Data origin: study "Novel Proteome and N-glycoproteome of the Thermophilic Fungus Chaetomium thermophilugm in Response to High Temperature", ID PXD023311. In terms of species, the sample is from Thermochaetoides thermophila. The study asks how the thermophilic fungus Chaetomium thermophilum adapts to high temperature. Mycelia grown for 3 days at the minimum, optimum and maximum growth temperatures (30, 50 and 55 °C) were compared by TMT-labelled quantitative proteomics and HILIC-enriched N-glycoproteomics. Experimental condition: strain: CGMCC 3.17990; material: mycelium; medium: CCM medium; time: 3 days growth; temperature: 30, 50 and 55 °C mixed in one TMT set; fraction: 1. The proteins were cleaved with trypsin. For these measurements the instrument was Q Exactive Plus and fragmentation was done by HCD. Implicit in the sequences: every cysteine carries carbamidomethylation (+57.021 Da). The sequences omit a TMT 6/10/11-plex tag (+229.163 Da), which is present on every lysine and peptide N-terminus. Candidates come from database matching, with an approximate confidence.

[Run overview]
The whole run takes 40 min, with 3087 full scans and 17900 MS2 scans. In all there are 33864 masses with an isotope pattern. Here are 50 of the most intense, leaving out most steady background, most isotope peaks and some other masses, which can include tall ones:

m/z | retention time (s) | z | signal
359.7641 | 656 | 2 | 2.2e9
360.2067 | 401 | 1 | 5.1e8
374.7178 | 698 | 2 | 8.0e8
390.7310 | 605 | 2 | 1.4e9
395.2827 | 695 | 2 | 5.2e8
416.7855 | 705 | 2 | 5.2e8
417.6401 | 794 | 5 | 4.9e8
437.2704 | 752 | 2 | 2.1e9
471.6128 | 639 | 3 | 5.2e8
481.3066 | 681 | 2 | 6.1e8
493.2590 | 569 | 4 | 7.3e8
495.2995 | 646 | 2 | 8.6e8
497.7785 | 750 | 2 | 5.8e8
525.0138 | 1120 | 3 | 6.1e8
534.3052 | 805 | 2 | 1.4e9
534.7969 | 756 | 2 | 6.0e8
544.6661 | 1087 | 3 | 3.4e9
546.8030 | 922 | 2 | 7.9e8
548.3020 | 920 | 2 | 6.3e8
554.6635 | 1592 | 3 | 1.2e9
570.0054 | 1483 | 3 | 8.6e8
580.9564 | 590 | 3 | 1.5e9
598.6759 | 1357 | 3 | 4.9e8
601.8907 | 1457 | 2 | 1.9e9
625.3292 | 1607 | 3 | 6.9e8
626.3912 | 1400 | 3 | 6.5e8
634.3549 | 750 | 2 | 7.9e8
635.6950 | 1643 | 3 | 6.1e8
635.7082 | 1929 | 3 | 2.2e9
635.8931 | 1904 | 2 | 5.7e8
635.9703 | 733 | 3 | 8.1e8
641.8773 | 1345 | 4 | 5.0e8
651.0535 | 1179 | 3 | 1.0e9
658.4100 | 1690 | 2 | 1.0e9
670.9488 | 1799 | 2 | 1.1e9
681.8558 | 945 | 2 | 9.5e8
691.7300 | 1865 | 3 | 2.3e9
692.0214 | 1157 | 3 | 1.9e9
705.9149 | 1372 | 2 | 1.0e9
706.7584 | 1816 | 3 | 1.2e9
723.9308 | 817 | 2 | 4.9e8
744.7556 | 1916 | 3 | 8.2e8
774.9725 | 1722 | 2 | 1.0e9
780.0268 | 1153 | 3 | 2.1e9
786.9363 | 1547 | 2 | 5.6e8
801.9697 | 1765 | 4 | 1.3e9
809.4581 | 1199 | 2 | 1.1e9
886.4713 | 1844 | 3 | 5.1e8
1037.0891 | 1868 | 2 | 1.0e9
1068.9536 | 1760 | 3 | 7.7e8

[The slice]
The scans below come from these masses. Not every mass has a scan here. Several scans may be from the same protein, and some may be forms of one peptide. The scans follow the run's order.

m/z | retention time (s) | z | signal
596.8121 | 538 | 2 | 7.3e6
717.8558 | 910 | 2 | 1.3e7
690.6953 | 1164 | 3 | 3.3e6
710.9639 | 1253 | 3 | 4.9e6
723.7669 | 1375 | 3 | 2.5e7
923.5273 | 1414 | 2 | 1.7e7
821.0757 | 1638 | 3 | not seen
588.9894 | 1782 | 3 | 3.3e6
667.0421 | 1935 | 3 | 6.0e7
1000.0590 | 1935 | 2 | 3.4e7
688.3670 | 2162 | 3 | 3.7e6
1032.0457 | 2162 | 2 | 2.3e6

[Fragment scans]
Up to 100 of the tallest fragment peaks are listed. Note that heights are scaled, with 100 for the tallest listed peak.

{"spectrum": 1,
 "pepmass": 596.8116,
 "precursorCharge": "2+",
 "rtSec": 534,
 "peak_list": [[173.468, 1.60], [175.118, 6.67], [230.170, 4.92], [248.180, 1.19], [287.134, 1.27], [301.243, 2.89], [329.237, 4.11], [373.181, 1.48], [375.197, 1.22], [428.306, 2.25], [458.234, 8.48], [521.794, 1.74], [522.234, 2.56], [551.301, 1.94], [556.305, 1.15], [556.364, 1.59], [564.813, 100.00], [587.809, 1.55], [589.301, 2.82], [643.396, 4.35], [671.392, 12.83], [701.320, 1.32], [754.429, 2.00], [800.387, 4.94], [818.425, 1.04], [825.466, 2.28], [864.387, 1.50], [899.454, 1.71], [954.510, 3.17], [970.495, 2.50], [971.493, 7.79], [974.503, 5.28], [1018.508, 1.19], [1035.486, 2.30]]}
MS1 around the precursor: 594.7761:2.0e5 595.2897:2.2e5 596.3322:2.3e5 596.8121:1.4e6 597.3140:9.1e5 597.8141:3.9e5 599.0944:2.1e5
Candidate: VVQDM[Oxidation]AER (confidence 0.99)
From: 2-isopropylmalate synthase (CTHT_0012270, G0S142, Chaetomium thermophilum)
Fragment matches:
m/z 175.118: y1
m/z 230.170: tag ion
m/z 287.134: y2-17
m/z 301.243: a1
m/z 329.237: b1
m/z 375.197: y3
m/z 428.306: b2
m/z 458.234: y4-64
m/z 522.234: y4
m/z 556.364: b3
m/z 564.813: p-64^2+
m/z 587.809: p-18^2+
m/z 643.396: a4
m/z 671.392: b4
m/z 701.320: y6-64
m/z 754.429: b5-64
m/z 800.387: y7-64
m/z 818.425: b5
m/z 825.466: b6-64
m/z 864.387: y7
m/z 954.510: b7-64
m/z 1018.508: b7

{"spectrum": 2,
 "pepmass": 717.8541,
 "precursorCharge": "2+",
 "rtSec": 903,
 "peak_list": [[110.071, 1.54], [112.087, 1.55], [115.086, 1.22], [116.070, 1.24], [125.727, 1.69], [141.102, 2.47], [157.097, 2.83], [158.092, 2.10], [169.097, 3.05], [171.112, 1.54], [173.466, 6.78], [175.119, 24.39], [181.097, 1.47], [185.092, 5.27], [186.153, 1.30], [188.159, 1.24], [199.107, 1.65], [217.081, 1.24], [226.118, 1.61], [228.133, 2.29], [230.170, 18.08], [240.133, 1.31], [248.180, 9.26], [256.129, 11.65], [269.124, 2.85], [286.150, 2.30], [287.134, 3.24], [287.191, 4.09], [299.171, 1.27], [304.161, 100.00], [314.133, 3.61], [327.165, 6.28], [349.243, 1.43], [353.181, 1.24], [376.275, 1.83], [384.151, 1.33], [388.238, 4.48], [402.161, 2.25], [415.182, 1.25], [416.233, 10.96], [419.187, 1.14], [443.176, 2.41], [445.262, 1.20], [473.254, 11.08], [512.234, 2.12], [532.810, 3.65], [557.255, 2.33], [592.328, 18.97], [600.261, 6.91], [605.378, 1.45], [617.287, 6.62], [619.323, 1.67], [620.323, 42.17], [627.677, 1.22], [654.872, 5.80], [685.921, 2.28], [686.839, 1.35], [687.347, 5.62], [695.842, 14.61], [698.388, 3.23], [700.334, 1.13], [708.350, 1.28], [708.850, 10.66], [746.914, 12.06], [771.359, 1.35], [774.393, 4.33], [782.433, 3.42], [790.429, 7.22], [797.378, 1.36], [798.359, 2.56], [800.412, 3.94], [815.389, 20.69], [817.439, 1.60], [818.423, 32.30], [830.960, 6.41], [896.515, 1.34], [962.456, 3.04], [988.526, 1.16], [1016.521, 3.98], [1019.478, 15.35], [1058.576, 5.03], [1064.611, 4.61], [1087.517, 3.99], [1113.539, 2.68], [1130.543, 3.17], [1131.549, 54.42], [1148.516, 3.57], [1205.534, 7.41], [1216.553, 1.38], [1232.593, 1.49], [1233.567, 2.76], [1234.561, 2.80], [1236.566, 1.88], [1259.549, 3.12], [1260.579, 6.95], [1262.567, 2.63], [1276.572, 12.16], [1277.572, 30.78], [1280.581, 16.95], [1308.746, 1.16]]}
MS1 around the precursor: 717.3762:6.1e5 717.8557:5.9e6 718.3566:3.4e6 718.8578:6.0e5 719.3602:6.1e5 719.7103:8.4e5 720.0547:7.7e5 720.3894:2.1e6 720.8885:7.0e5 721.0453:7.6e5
Candidate: GEGFPTPTDER (confidence 0.99)
From: Peptide-methionine (R)-S-oxide reductase (CTHT_0044150, G0S911, Chaetomium thermophilum)
Fragment matches:
m/z 112.087: Imm-R-17
m/z 158.092: y1-17
m/z 171.112: int. PT-28
m/z 175.119: y1
m/z 181.097: int. PT-18
m/z 199.107: int. PT
m/z 217.081: int. TD
m/z 230.170: tag ion
m/z 286.150: y2-18
m/z 287.134: y2-17
m/z 287.191: b1
m/z 304.161: y2
m/z 314.133: int. PTD
m/z 388.238: a2
m/z 402.161: y3-17
m/z 415.182: int. TPTD
m/z 416.233: b2
m/z 419.187: y3
m/z 443.176: int. PTDE
m/z 445.262: a3
m/z 473.254: b3
m/z 512.234: int. PTPTD
m/z 592.328: a4
m/z 600.261: y5-17
m/z 617.287: y5
m/z 620.323: b4
m/z 708.850: p-18^2+
m/z 790.429: a6
m/z 797.378: y7-18
m/z 798.359: y7-17
m/z 800.412: b6-18
m/z 815.389: y7
m/z 818.423: b6
m/z 962.456: y8
m/z 988.526: a8
m/z 1016.521: b8
m/z 1019.478: y9
m/z 1113.539: b9-18
m/z 1131.549: b9
m/z 1148.516: y10

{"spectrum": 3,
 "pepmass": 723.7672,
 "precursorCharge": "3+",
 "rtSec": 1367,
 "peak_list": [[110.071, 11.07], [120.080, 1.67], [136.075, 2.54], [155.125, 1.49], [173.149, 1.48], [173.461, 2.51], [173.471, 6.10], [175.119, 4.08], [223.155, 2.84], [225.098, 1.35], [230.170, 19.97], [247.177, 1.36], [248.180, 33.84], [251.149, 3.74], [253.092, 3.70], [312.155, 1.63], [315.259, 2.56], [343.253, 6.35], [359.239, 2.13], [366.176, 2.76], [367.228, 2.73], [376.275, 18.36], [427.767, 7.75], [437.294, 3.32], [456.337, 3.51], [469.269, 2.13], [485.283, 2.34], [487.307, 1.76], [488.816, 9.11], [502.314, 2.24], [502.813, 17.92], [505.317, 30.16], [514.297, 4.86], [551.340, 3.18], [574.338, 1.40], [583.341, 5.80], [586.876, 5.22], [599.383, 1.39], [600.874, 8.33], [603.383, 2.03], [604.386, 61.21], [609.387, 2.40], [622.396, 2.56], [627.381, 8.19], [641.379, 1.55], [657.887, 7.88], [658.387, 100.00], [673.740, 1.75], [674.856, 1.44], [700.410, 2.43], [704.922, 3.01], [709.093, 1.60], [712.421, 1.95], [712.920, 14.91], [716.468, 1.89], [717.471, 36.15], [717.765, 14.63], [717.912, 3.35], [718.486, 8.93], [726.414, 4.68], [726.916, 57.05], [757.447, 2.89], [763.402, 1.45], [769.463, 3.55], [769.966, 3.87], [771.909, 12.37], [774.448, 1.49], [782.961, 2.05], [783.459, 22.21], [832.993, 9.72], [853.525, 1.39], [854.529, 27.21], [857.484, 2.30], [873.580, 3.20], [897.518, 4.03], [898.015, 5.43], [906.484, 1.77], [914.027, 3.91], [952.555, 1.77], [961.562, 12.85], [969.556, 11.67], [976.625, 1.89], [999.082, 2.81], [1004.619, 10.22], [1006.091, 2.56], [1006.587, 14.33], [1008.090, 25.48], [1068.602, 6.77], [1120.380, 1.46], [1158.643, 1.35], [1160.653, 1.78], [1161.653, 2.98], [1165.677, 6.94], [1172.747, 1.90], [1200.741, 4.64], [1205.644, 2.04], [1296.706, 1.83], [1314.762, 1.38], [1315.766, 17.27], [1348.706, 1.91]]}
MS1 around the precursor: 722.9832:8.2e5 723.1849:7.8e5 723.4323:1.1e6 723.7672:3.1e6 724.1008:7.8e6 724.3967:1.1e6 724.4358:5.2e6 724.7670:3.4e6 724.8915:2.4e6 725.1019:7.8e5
Candidate: none found

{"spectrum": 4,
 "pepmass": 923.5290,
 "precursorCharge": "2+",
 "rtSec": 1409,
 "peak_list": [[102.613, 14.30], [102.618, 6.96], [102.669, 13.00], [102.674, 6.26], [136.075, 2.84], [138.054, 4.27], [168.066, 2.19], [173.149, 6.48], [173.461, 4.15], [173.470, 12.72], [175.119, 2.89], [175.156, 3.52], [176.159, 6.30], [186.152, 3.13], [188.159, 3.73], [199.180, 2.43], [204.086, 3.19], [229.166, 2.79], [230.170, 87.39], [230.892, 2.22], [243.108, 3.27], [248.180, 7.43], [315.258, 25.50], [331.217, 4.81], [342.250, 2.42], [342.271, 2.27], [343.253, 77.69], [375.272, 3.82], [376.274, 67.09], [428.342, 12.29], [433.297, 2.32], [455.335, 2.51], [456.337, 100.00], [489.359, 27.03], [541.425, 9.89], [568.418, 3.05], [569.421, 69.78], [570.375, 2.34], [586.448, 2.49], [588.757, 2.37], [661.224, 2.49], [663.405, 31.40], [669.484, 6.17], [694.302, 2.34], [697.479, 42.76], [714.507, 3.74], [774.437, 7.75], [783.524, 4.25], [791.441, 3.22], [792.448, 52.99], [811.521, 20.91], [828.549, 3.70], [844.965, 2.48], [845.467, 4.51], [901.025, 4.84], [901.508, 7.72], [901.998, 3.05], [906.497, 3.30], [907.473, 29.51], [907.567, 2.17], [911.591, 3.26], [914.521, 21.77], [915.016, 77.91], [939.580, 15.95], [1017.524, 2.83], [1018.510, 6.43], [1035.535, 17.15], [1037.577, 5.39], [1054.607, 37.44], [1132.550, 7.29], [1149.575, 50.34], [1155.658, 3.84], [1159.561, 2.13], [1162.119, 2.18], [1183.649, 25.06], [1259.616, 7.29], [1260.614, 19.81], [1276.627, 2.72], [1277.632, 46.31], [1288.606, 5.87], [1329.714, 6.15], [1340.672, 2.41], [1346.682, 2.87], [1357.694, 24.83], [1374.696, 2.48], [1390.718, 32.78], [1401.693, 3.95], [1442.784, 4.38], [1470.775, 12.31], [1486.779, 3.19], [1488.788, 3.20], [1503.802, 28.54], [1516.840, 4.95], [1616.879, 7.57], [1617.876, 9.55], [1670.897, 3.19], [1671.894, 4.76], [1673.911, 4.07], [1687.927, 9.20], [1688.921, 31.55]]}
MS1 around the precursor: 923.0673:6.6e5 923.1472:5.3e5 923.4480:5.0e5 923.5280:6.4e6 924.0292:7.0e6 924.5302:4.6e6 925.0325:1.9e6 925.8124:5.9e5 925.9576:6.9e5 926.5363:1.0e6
Candidate: unknown

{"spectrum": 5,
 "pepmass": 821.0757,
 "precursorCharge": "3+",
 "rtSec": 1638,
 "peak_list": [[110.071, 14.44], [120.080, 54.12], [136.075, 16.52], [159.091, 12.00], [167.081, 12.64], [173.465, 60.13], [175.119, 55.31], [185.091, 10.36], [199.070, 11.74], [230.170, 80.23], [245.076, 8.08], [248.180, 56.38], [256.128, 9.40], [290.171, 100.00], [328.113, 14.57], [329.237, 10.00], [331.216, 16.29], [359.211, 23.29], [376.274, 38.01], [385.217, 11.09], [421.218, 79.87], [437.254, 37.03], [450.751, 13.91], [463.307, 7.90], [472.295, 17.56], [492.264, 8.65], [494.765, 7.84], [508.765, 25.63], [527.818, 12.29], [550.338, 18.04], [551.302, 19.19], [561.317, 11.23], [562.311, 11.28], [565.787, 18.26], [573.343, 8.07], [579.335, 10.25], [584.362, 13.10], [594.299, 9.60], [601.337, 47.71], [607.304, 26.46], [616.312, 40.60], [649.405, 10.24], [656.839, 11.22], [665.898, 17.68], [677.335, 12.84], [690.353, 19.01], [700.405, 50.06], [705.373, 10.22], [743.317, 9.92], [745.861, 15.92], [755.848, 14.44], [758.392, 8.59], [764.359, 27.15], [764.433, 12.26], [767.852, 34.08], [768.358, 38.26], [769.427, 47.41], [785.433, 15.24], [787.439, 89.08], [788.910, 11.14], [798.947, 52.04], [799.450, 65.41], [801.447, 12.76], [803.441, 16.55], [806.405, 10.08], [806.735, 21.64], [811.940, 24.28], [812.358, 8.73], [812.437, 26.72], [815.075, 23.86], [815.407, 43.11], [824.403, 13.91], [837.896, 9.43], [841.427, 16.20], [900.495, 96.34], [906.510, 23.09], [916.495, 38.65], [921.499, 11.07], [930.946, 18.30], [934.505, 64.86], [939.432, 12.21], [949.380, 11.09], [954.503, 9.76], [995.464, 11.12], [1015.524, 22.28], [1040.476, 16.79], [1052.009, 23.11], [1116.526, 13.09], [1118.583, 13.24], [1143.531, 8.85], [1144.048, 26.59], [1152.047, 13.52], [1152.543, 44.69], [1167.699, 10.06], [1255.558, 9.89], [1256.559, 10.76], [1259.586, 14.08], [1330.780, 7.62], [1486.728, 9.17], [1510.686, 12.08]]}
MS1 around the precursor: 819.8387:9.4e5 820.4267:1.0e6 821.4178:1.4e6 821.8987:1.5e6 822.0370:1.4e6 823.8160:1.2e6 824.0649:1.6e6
Candidate: EIEVSFPSASQTDFDFTRR (confidence 0.99)
From: 2-isopropylmalate synthase (CTHT_0012270, G0S142, Chaetomium thermophilum)
Fragment matches:
m/z 120.080: Imm-F
m/z 167.081: int. PS-18
m/z 175.119: y1
m/z 185.091: int. PS
m/z 230.170: tag ion
m/z 256.128: int. PSA
m/z 290.171: y4^2+
m/z 331.216: y2
m/z 359.211: b1
m/z 421.218: y6^2+
m/z 472.295: b2
m/z 561.317: y4-18
m/z 562.311: y4-17
m/z 573.343: a3
m/z 579.335: y4
m/z 601.337: b3
m/z 677.335: y5-17
m/z 700.405: b4
m/z 755.848: y13-17^2+
m/z 764.359: y13^2+
m/z 769.427: b5-18
m/z 787.439: b5
m/z 815.075: p-18^3+
m/z 815.407: p-17^3+
m/z 824.403: y6-17
m/z 837.896: y14^2+
m/z 841.427: y6
m/z 906.510: a6
m/z 916.495: b6-18
m/z 930.946: y16^2+
m/z 934.505: b6
m/z 939.432: y7-17
m/z 995.464: y17^2+
m/z 1040.476: y8-17
m/z 1052.009: y18^2+
m/z 1118.583: b8
m/z 1144.048: b18^2+
m/z 1255.558: y10-17
m/z 1256.559: y10-17 M+1
m/z 1510.686: y13-17

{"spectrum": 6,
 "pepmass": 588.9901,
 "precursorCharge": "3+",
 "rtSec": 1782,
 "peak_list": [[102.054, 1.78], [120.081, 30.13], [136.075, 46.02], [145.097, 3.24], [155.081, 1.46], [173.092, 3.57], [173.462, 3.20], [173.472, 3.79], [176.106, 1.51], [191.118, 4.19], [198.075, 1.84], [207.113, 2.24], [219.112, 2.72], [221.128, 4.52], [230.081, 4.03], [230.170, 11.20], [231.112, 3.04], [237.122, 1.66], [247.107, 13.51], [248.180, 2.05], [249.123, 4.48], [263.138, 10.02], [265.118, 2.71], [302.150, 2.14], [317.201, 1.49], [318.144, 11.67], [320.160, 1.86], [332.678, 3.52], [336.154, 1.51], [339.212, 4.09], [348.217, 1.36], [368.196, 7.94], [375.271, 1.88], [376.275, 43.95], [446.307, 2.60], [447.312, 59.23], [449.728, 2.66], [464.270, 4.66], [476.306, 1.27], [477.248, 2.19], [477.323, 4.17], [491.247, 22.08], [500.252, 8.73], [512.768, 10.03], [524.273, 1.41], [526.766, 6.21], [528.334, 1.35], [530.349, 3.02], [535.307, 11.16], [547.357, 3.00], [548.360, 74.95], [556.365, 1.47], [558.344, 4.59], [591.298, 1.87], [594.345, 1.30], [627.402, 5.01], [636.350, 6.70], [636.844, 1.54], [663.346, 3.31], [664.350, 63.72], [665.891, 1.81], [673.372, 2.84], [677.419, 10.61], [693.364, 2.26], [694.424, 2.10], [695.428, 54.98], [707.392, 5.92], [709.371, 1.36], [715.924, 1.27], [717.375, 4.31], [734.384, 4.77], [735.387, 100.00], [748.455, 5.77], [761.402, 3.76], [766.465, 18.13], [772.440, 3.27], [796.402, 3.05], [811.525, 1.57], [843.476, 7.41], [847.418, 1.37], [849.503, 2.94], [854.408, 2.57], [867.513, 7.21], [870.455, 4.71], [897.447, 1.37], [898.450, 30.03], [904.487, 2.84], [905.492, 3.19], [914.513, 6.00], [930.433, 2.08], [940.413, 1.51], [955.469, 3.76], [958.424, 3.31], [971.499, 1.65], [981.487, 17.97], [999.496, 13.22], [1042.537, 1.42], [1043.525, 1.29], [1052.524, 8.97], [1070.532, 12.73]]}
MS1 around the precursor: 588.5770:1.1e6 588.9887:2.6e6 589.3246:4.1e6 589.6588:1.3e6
Candidate: SFAEAYTAFTAK (confidence 0.99)
From: Uncharacterized protein (CTHT_0054310, G0SBP5, Chaetomium thermophilum)
Fragment matches:
m/z 102.054: Imm-E
m/z 120.081: Imm-F
m/z 136.075: Imm-Y
m/z 145.097: int. TA-28
m/z 155.081: int. TA-18
m/z 173.092: int. TA
m/z 191.118: int. FA-28
m/z 219.112: int. FA
m/z 221.128: int. FT-28
m/z 230.170: tag ion
m/z 231.112: int. FT-18
m/z 237.122: int. YT-28
m/z 247.107: int. YT-18
m/z 249.123: int. FT
m/z 265.118: int. YT
m/z 302.150: int. TAF-18
m/z 317.201: b1
m/z 318.144: int. AYT-18
m/z 320.160: int. TAF
m/z 336.154: int. AYT
m/z 339.212: y4-18^2+
m/z 348.217: y4^2+
m/z 376.275: y1
m/z 447.312: y2
m/z 464.270: b2
m/z 530.349: y3-18
m/z 535.307: b3
m/z 548.360: y3
m/z 636.350: a4
m/z 664.350: b4
m/z 677.419: y4-18
m/z 695.428: y4
m/z 707.392: a5
m/z 717.375: b5-18
m/z 735.387: b5
m/z 748.455: y5-18
m/z 766.465: y5
m/z 849.503: y6-18
m/z 867.513: y6
m/z 870.455: a6
m/z 898.450: b6
m/z 971.499: a7
m/z 981.487: b7-18
m/z 999.496: b7
m/z 1042.537: a8
m/z 1052.524: b8-18
m/z 1070.532: b8

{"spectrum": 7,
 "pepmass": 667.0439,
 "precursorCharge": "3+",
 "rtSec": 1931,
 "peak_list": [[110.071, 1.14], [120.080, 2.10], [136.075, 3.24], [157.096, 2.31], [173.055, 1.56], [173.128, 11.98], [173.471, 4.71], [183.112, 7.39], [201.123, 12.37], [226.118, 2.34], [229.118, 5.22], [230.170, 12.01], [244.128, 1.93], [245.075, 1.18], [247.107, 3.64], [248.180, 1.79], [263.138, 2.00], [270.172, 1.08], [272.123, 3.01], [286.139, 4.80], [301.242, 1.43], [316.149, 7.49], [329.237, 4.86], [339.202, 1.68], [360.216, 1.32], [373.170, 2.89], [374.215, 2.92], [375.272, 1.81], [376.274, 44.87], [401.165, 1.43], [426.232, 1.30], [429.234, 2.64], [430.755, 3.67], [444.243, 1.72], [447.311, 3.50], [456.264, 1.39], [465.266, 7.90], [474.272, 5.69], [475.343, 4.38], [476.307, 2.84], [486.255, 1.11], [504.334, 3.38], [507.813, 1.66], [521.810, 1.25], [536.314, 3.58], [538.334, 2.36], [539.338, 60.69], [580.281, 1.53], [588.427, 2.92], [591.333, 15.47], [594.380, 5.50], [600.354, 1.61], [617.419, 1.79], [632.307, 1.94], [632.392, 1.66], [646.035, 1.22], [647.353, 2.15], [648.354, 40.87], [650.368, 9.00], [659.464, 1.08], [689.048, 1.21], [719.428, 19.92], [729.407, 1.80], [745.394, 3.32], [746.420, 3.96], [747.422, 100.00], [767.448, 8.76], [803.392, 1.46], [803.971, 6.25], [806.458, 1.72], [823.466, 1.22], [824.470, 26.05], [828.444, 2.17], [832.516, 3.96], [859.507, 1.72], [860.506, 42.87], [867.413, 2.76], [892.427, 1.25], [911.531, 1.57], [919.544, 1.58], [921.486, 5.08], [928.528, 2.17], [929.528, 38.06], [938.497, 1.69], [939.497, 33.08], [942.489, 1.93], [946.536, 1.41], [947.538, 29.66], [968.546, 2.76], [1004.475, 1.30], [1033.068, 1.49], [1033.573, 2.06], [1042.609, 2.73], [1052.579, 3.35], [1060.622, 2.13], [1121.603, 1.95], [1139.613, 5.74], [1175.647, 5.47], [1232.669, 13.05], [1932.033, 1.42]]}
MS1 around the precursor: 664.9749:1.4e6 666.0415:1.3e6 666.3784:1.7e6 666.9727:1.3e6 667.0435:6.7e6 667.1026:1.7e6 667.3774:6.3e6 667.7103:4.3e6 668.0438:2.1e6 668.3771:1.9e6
Candidate: VFDGVISIDGVEYK (confidence 0.99)
From: 2-isopropylmalate synthase (CTHT_0012270, G0S142, Chaetomium thermophilum)
Fragment matches:
m/z 120.080: Imm-F
m/z 136.075: Imm-Y
m/z 157.096: int. GV
m/z 173.055: int. DG
m/z 173.128: int. IS-28
m/z 183.112: int. IS-18
m/z 201.123: int. IS
m/z 229.118: int. ID
m/z 230.170: tag ion
m/z 270.172: y2^2+
m/z 272.123: int. DGV
m/z 286.139: int. IDG
m/z 301.242: a1
m/z 316.149: int. SID
m/z 329.237: b1
m/z 373.170: int. SIDG
m/z 376.274: y1
m/z 401.165: int. DGVE
m/z 429.234: int. ISID
m/z 476.307: b2
m/z 539.338: y2
m/z 591.333: b3
m/z 648.354: b4
m/z 650.368: y3-18
m/z 719.428: a5
m/z 729.407: b5-18
m/z 747.422: b5
m/z 767.448: y4
m/z 806.458: y5-18
m/z 824.470: y5
m/z 832.516: a6
m/z 860.506: b6
m/z 919.544: a7
m/z 921.486: y6-18
m/z 929.528: b7-18
m/z 939.497: y6
m/z 947.538: b7
m/z 1042.609: b8-18
m/z 1052.579: y7
m/z 1060.622: b8
m/z 1121.603: y8-18
m/z 1139.613: y8
m/z 1175.647: b9
m/z 1232.669: b10

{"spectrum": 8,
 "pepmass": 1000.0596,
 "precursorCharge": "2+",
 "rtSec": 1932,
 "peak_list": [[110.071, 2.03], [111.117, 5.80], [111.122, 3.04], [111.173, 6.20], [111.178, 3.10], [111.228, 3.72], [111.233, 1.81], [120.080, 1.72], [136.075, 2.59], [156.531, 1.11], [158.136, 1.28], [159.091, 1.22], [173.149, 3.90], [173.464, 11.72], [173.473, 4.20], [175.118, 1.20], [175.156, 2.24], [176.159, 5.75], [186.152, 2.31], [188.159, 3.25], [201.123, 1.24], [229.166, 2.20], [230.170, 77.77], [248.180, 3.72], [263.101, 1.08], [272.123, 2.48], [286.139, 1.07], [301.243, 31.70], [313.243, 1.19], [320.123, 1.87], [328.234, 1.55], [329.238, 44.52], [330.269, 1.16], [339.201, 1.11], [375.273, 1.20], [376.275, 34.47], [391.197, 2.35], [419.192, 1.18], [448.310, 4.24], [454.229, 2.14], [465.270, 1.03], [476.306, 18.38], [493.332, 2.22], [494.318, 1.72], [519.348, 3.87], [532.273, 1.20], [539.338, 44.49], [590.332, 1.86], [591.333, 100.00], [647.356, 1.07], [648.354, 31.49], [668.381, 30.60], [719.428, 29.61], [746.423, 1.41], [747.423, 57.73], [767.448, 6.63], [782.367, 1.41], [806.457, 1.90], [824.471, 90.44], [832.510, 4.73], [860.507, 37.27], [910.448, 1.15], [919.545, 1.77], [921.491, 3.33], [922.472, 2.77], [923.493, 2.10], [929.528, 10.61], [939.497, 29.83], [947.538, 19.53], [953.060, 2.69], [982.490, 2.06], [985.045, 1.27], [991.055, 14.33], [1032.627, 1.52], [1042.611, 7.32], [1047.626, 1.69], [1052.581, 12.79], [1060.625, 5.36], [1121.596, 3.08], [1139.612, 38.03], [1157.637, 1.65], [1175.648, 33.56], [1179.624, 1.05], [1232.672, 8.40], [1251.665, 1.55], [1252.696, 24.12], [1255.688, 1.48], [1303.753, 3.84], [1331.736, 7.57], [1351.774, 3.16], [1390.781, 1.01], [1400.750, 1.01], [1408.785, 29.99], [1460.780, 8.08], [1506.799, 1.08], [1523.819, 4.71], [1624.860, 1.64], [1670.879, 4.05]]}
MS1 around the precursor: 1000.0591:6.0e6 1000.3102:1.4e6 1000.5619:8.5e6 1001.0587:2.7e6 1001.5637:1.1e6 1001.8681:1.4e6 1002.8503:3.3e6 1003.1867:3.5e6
Same neutral mass as scan 7, at another charge and at about the same time. Recurring here: that scan's b10, y1, y2, y4, y5, y6, y7 and y8.
Candidate: VFDGVISIDGVEYK (confidence 0.99)
From: 2-isopropylmalate synthase (CTHT_0012270, G0S142, Chaetomium thermophilum)
Fragment matches:
m/z 120.080: Imm-F
m/z 136.075: Imm-Y
m/z 201.123: int. IS
m/z 230.170: tag ion
m/z 263.101: int. FD
m/z 272.123: int. DGV
m/z 286.139: int. IDG
m/z 301.243: a1
m/z 320.123: int. FDG
m/z 329.238: b1
m/z 376.275: y1
m/z 419.192: int. FDGV
m/z 448.310: a2
m/z 476.306: b2
m/z 539.338: y2
m/z 591.333: b3
m/z 648.354: b4
m/z 668.381: y3
m/z 719.428: a5
m/z 747.423: b5
m/z 767.448: y4
m/z 806.457: y5-18
m/z 824.471: y5
m/z 832.510: a6
m/z 860.507: b6
m/z 919.545: a7
m/z 921.491: y6-18
m/z 922.472: y6-17
m/z 929.528: b7-18
m/z 939.497: y6
m/z 947.538: b7
m/z 991.055: p-18^2+
m/z 1032.627: a8
m/z 1042.611: b8-18
m/z 1052.581: y7
m/z 1060.625: b8
m/z 1121.596: y8-18
m/z 1139.612: y8
m/z 1157.637: b9-18
m/z 1175.648: b9
m/z 1232.672: b10
m/z 1252.696: y9
m/z 1331.736: b11
m/z 1351.774: y10
m/z 1390.781: y11-18
m/z 1408.785: y11
m/z 1460.780: b12
m/z 1506.799: y12-17
m/z 1523.819: y12
m/z 1670.879: y13

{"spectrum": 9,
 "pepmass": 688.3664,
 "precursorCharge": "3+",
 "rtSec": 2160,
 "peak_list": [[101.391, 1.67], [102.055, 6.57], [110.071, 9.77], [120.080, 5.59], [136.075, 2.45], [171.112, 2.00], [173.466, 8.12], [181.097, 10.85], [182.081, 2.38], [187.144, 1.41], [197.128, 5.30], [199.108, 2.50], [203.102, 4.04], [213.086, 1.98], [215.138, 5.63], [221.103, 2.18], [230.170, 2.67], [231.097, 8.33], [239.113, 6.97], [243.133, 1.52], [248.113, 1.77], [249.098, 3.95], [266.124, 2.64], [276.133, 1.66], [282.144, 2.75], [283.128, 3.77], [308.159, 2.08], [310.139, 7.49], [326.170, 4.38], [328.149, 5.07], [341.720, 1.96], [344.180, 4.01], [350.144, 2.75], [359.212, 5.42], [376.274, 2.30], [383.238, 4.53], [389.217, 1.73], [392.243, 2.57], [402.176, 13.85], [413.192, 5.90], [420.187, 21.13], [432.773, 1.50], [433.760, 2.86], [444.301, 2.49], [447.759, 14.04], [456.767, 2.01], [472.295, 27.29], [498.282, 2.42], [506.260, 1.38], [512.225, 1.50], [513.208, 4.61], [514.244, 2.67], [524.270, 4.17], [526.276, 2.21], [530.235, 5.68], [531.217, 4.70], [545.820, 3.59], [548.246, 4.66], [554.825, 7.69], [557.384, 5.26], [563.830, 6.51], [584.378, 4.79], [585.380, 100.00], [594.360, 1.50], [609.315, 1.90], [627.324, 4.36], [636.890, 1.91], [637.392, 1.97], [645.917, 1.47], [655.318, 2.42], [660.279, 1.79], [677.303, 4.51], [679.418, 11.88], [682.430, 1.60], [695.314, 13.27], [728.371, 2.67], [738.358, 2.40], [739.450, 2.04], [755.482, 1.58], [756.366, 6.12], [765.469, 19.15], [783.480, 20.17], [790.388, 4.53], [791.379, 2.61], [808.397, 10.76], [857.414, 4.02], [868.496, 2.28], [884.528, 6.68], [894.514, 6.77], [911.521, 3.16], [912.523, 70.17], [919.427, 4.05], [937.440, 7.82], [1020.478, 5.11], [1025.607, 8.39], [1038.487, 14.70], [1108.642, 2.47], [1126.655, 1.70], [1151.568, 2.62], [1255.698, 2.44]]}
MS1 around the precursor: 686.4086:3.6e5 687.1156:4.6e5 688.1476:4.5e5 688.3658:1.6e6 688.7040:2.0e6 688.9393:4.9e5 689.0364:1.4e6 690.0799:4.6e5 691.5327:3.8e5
Candidate: ELLPTEITELFQHTY (confidence 0.99)
From: 2-isopropylmalate synthase (CTHT_0012270, G0S142, Chaetomium thermophilum)
Fragment matches:
m/z 102.055: Imm-E
m/z 110.071: Imm-H
m/z 120.080: Imm-F
m/z 136.075: Imm-Y
m/z 171.112: int. PT-28
m/z 181.097: int. PT-18
m/z 182.081: y1
m/z 187.144: int. IT-28
m/z 197.128: int. IT-18
m/z 199.108: int. PT
m/z 203.102: int. TE-28
m/z 213.086: int. TE-18
m/z 215.138: int. IT
m/z 221.103: int. HT-18
m/z 230.170: tag ion
m/z 231.097: int. TE
m/z 239.113: int. HT
m/z 243.133: int. EI
m/z 266.124: int. QH
m/z 276.133: int. FQ
m/z 283.128: y2
m/z 310.139: int. PTE-18
m/z 326.170: int. TEI-18
m/z 328.149: int. PTE
m/z 344.180: int. TEI
m/z 359.212: b1
m/z 389.217: int. LFQ
m/z 402.176: y3-18
m/z 413.192: int. FQH
m/z 420.187: y3
m/z 444.301: a2
m/z 472.295: b2
m/z 514.244: int. FQHT
m/z 526.276: int. LFQH
m/z 530.235: y4-18
m/z 531.217: y4-17
m/z 548.246: y4
m/z 557.384: a3
m/z 585.380: b3
m/z 677.303: y5-18
m/z 682.430: b4
m/z 695.314: y5
m/z 755.482: a5
m/z 765.469: b5-18
m/z 783.480: b5
m/z 790.388: y6-18
m/z 808.397: y6
m/z 884.528: a6
m/z 894.514: b6-18
m/z 912.523: b6
m/z 919.427: y7-18
m/z 937.440: y7
m/z 1020.478: y8-18
m/z 1025.607: b7
m/z 1038.487: y8
m/z 1108.642: b8-18
m/z 1126.655: b8
m/z 1151.568: y9
m/z 1255.698: b9

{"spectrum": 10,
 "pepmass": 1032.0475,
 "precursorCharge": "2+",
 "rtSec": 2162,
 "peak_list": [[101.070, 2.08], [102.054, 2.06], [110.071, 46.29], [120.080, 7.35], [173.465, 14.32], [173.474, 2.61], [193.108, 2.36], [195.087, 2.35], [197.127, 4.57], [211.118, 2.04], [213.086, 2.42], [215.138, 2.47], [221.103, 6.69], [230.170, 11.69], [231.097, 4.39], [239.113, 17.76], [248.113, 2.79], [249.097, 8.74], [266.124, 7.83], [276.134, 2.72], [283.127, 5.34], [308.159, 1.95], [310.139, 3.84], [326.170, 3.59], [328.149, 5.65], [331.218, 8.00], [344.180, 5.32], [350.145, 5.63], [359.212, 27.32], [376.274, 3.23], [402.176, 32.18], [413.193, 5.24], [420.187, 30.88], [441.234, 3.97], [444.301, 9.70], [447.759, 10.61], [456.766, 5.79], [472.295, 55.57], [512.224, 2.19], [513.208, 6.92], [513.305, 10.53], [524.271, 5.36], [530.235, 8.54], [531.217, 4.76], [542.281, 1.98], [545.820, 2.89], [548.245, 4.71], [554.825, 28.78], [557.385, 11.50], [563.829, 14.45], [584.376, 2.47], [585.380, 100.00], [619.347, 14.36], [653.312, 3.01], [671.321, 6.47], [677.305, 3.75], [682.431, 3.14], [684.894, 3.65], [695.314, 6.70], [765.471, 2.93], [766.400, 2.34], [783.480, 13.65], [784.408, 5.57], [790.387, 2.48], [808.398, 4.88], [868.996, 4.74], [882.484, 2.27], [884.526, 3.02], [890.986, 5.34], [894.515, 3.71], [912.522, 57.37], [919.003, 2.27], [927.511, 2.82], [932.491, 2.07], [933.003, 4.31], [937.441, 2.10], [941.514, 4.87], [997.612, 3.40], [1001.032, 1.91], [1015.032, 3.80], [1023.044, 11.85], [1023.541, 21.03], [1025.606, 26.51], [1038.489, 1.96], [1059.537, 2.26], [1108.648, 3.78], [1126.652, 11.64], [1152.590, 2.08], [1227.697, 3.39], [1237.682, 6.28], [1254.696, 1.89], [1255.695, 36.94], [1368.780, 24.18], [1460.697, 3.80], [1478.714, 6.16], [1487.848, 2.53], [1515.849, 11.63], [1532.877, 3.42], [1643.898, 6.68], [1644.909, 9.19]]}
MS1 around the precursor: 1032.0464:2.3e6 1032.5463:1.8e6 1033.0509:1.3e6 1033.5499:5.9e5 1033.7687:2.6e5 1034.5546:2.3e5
The same neutral mass as scan 9, in a different charge state and at about the same time. Shared peaks include that scan's b9, y2, y3, y4, y5, y6, y7 and y8.
Candidate: ELLPTEITELFQHTY (confidence 0.99)
From: 2-isopropylmalate synthase (CTHT_0012270, G0S142, Chaetomium thermophilum)
Fragment matches:
m/z 101.070: Imm-Q
m/z 102.054: Imm-E
m/z 110.071: Imm-H
m/z 120.080: Imm-F
m/z 197.127: int. IT-18
m/z 211.118: int. HT-28
m/z 213.086: int. TE-18
m/z 215.138: int. IT
m/z 221.103: int. HT-18
m/z 230.170: tag ion
m/z 231.097: int. TE
m/z 239.113: int. HT
m/z 266.124: int. QH
m/z 276.134: int. FQ
m/z 283.127: y2
m/z 310.139: int. PTE-18
m/z 326.170: int. TEI-18
m/z 328.149: int. PTE
m/z 331.218: a1
m/z 344.180: int. TEI
m/z 359.212: b1
m/z 402.176: y3-18
m/z 413.193: int. FQH
m/z 420.187: y3
m/z 441.234: int. LPTE
m/z 444.301: a2
m/z 472.295: b2
m/z 530.235: y4-18
m/z 531.217: y4-17
m/z 542.281: int. PTEIT
m/z 548.245: y4
m/z 557.385: a3
m/z 585.380: b3
m/z 671.321: int. PTEITE
m/z 677.305: y5-18
m/z 682.431: b4
m/z 695.314: y5
m/z 765.471: b5-18
m/z 783.480: b5
m/z 790.387: y6-18
m/z 808.398: y6
m/z 884.526: a6
m/z 890.986: b13^2+
m/z 894.515: b6-18
m/z 912.522: b6
m/z 933.003: b14-17^2+
m/z 937.441: y7
m/z 941.514: b14^2+
m/z 997.612: a7
m/z 1023.044: p-18^2+
m/z 1023.541: p-17^2+
m/z 1025.606: b7
m/z 1038.489: y8
m/z 1108.648: b8-18
m/z 1126.652: b8
m/z 1227.697: a9
m/z 1237.682: b9-18
m/z 1255.695: b9
m/z 1368.780: b10
m/z 1460.697: y12-18
m/z 1478.714: y12
m/z 1487.848: a11
m/z 1515.849: b11
m/z 1643.898: b12
m/z 1644.909: b12 M+1

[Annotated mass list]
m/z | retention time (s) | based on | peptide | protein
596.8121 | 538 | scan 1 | VVQDM[Oxidation]AER | 2-isopropylmalate synthase (G0S142)
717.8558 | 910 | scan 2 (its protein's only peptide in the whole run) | GEGFPTPTDER | Peptide-methionine (R)-S-oxide reductase (G0S911) (rests on one peptide)
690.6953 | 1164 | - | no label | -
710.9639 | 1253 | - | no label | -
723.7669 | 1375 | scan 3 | no label | -
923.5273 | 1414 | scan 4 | no label | -
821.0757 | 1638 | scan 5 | EIEVSFPSASQTDFDFTRR | 2-isopropylmalate synthase (G0S142)
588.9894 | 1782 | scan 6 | SFAEAYTAFTAK | Uncharacterized protein (G0SBP5)
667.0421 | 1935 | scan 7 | VFDGVISIDGVEYK | 2-isopropylmalate synthase (G0S142)
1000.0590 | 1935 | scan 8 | VFDGVISIDGVEYK | 2-isopropylmalate synthase (G0S142)
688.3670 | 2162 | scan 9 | ELLPTEITELFQHTY | 2-isopropylmalate synthase (G0S142)
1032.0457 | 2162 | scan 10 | ELLPTEITELFQHTY | 2-isopropylmalate synthase (G0S142)

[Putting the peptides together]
- Scans 1, 5, 7, 8, 9 and 10: 4 peptides of 2-isopropylmalate synthase (CTHT_0012270, G0S142, Chaetomium thermophilum). These scans cover residues 70-88, 420-427, 431-445 and 485-498 of its 614 residues.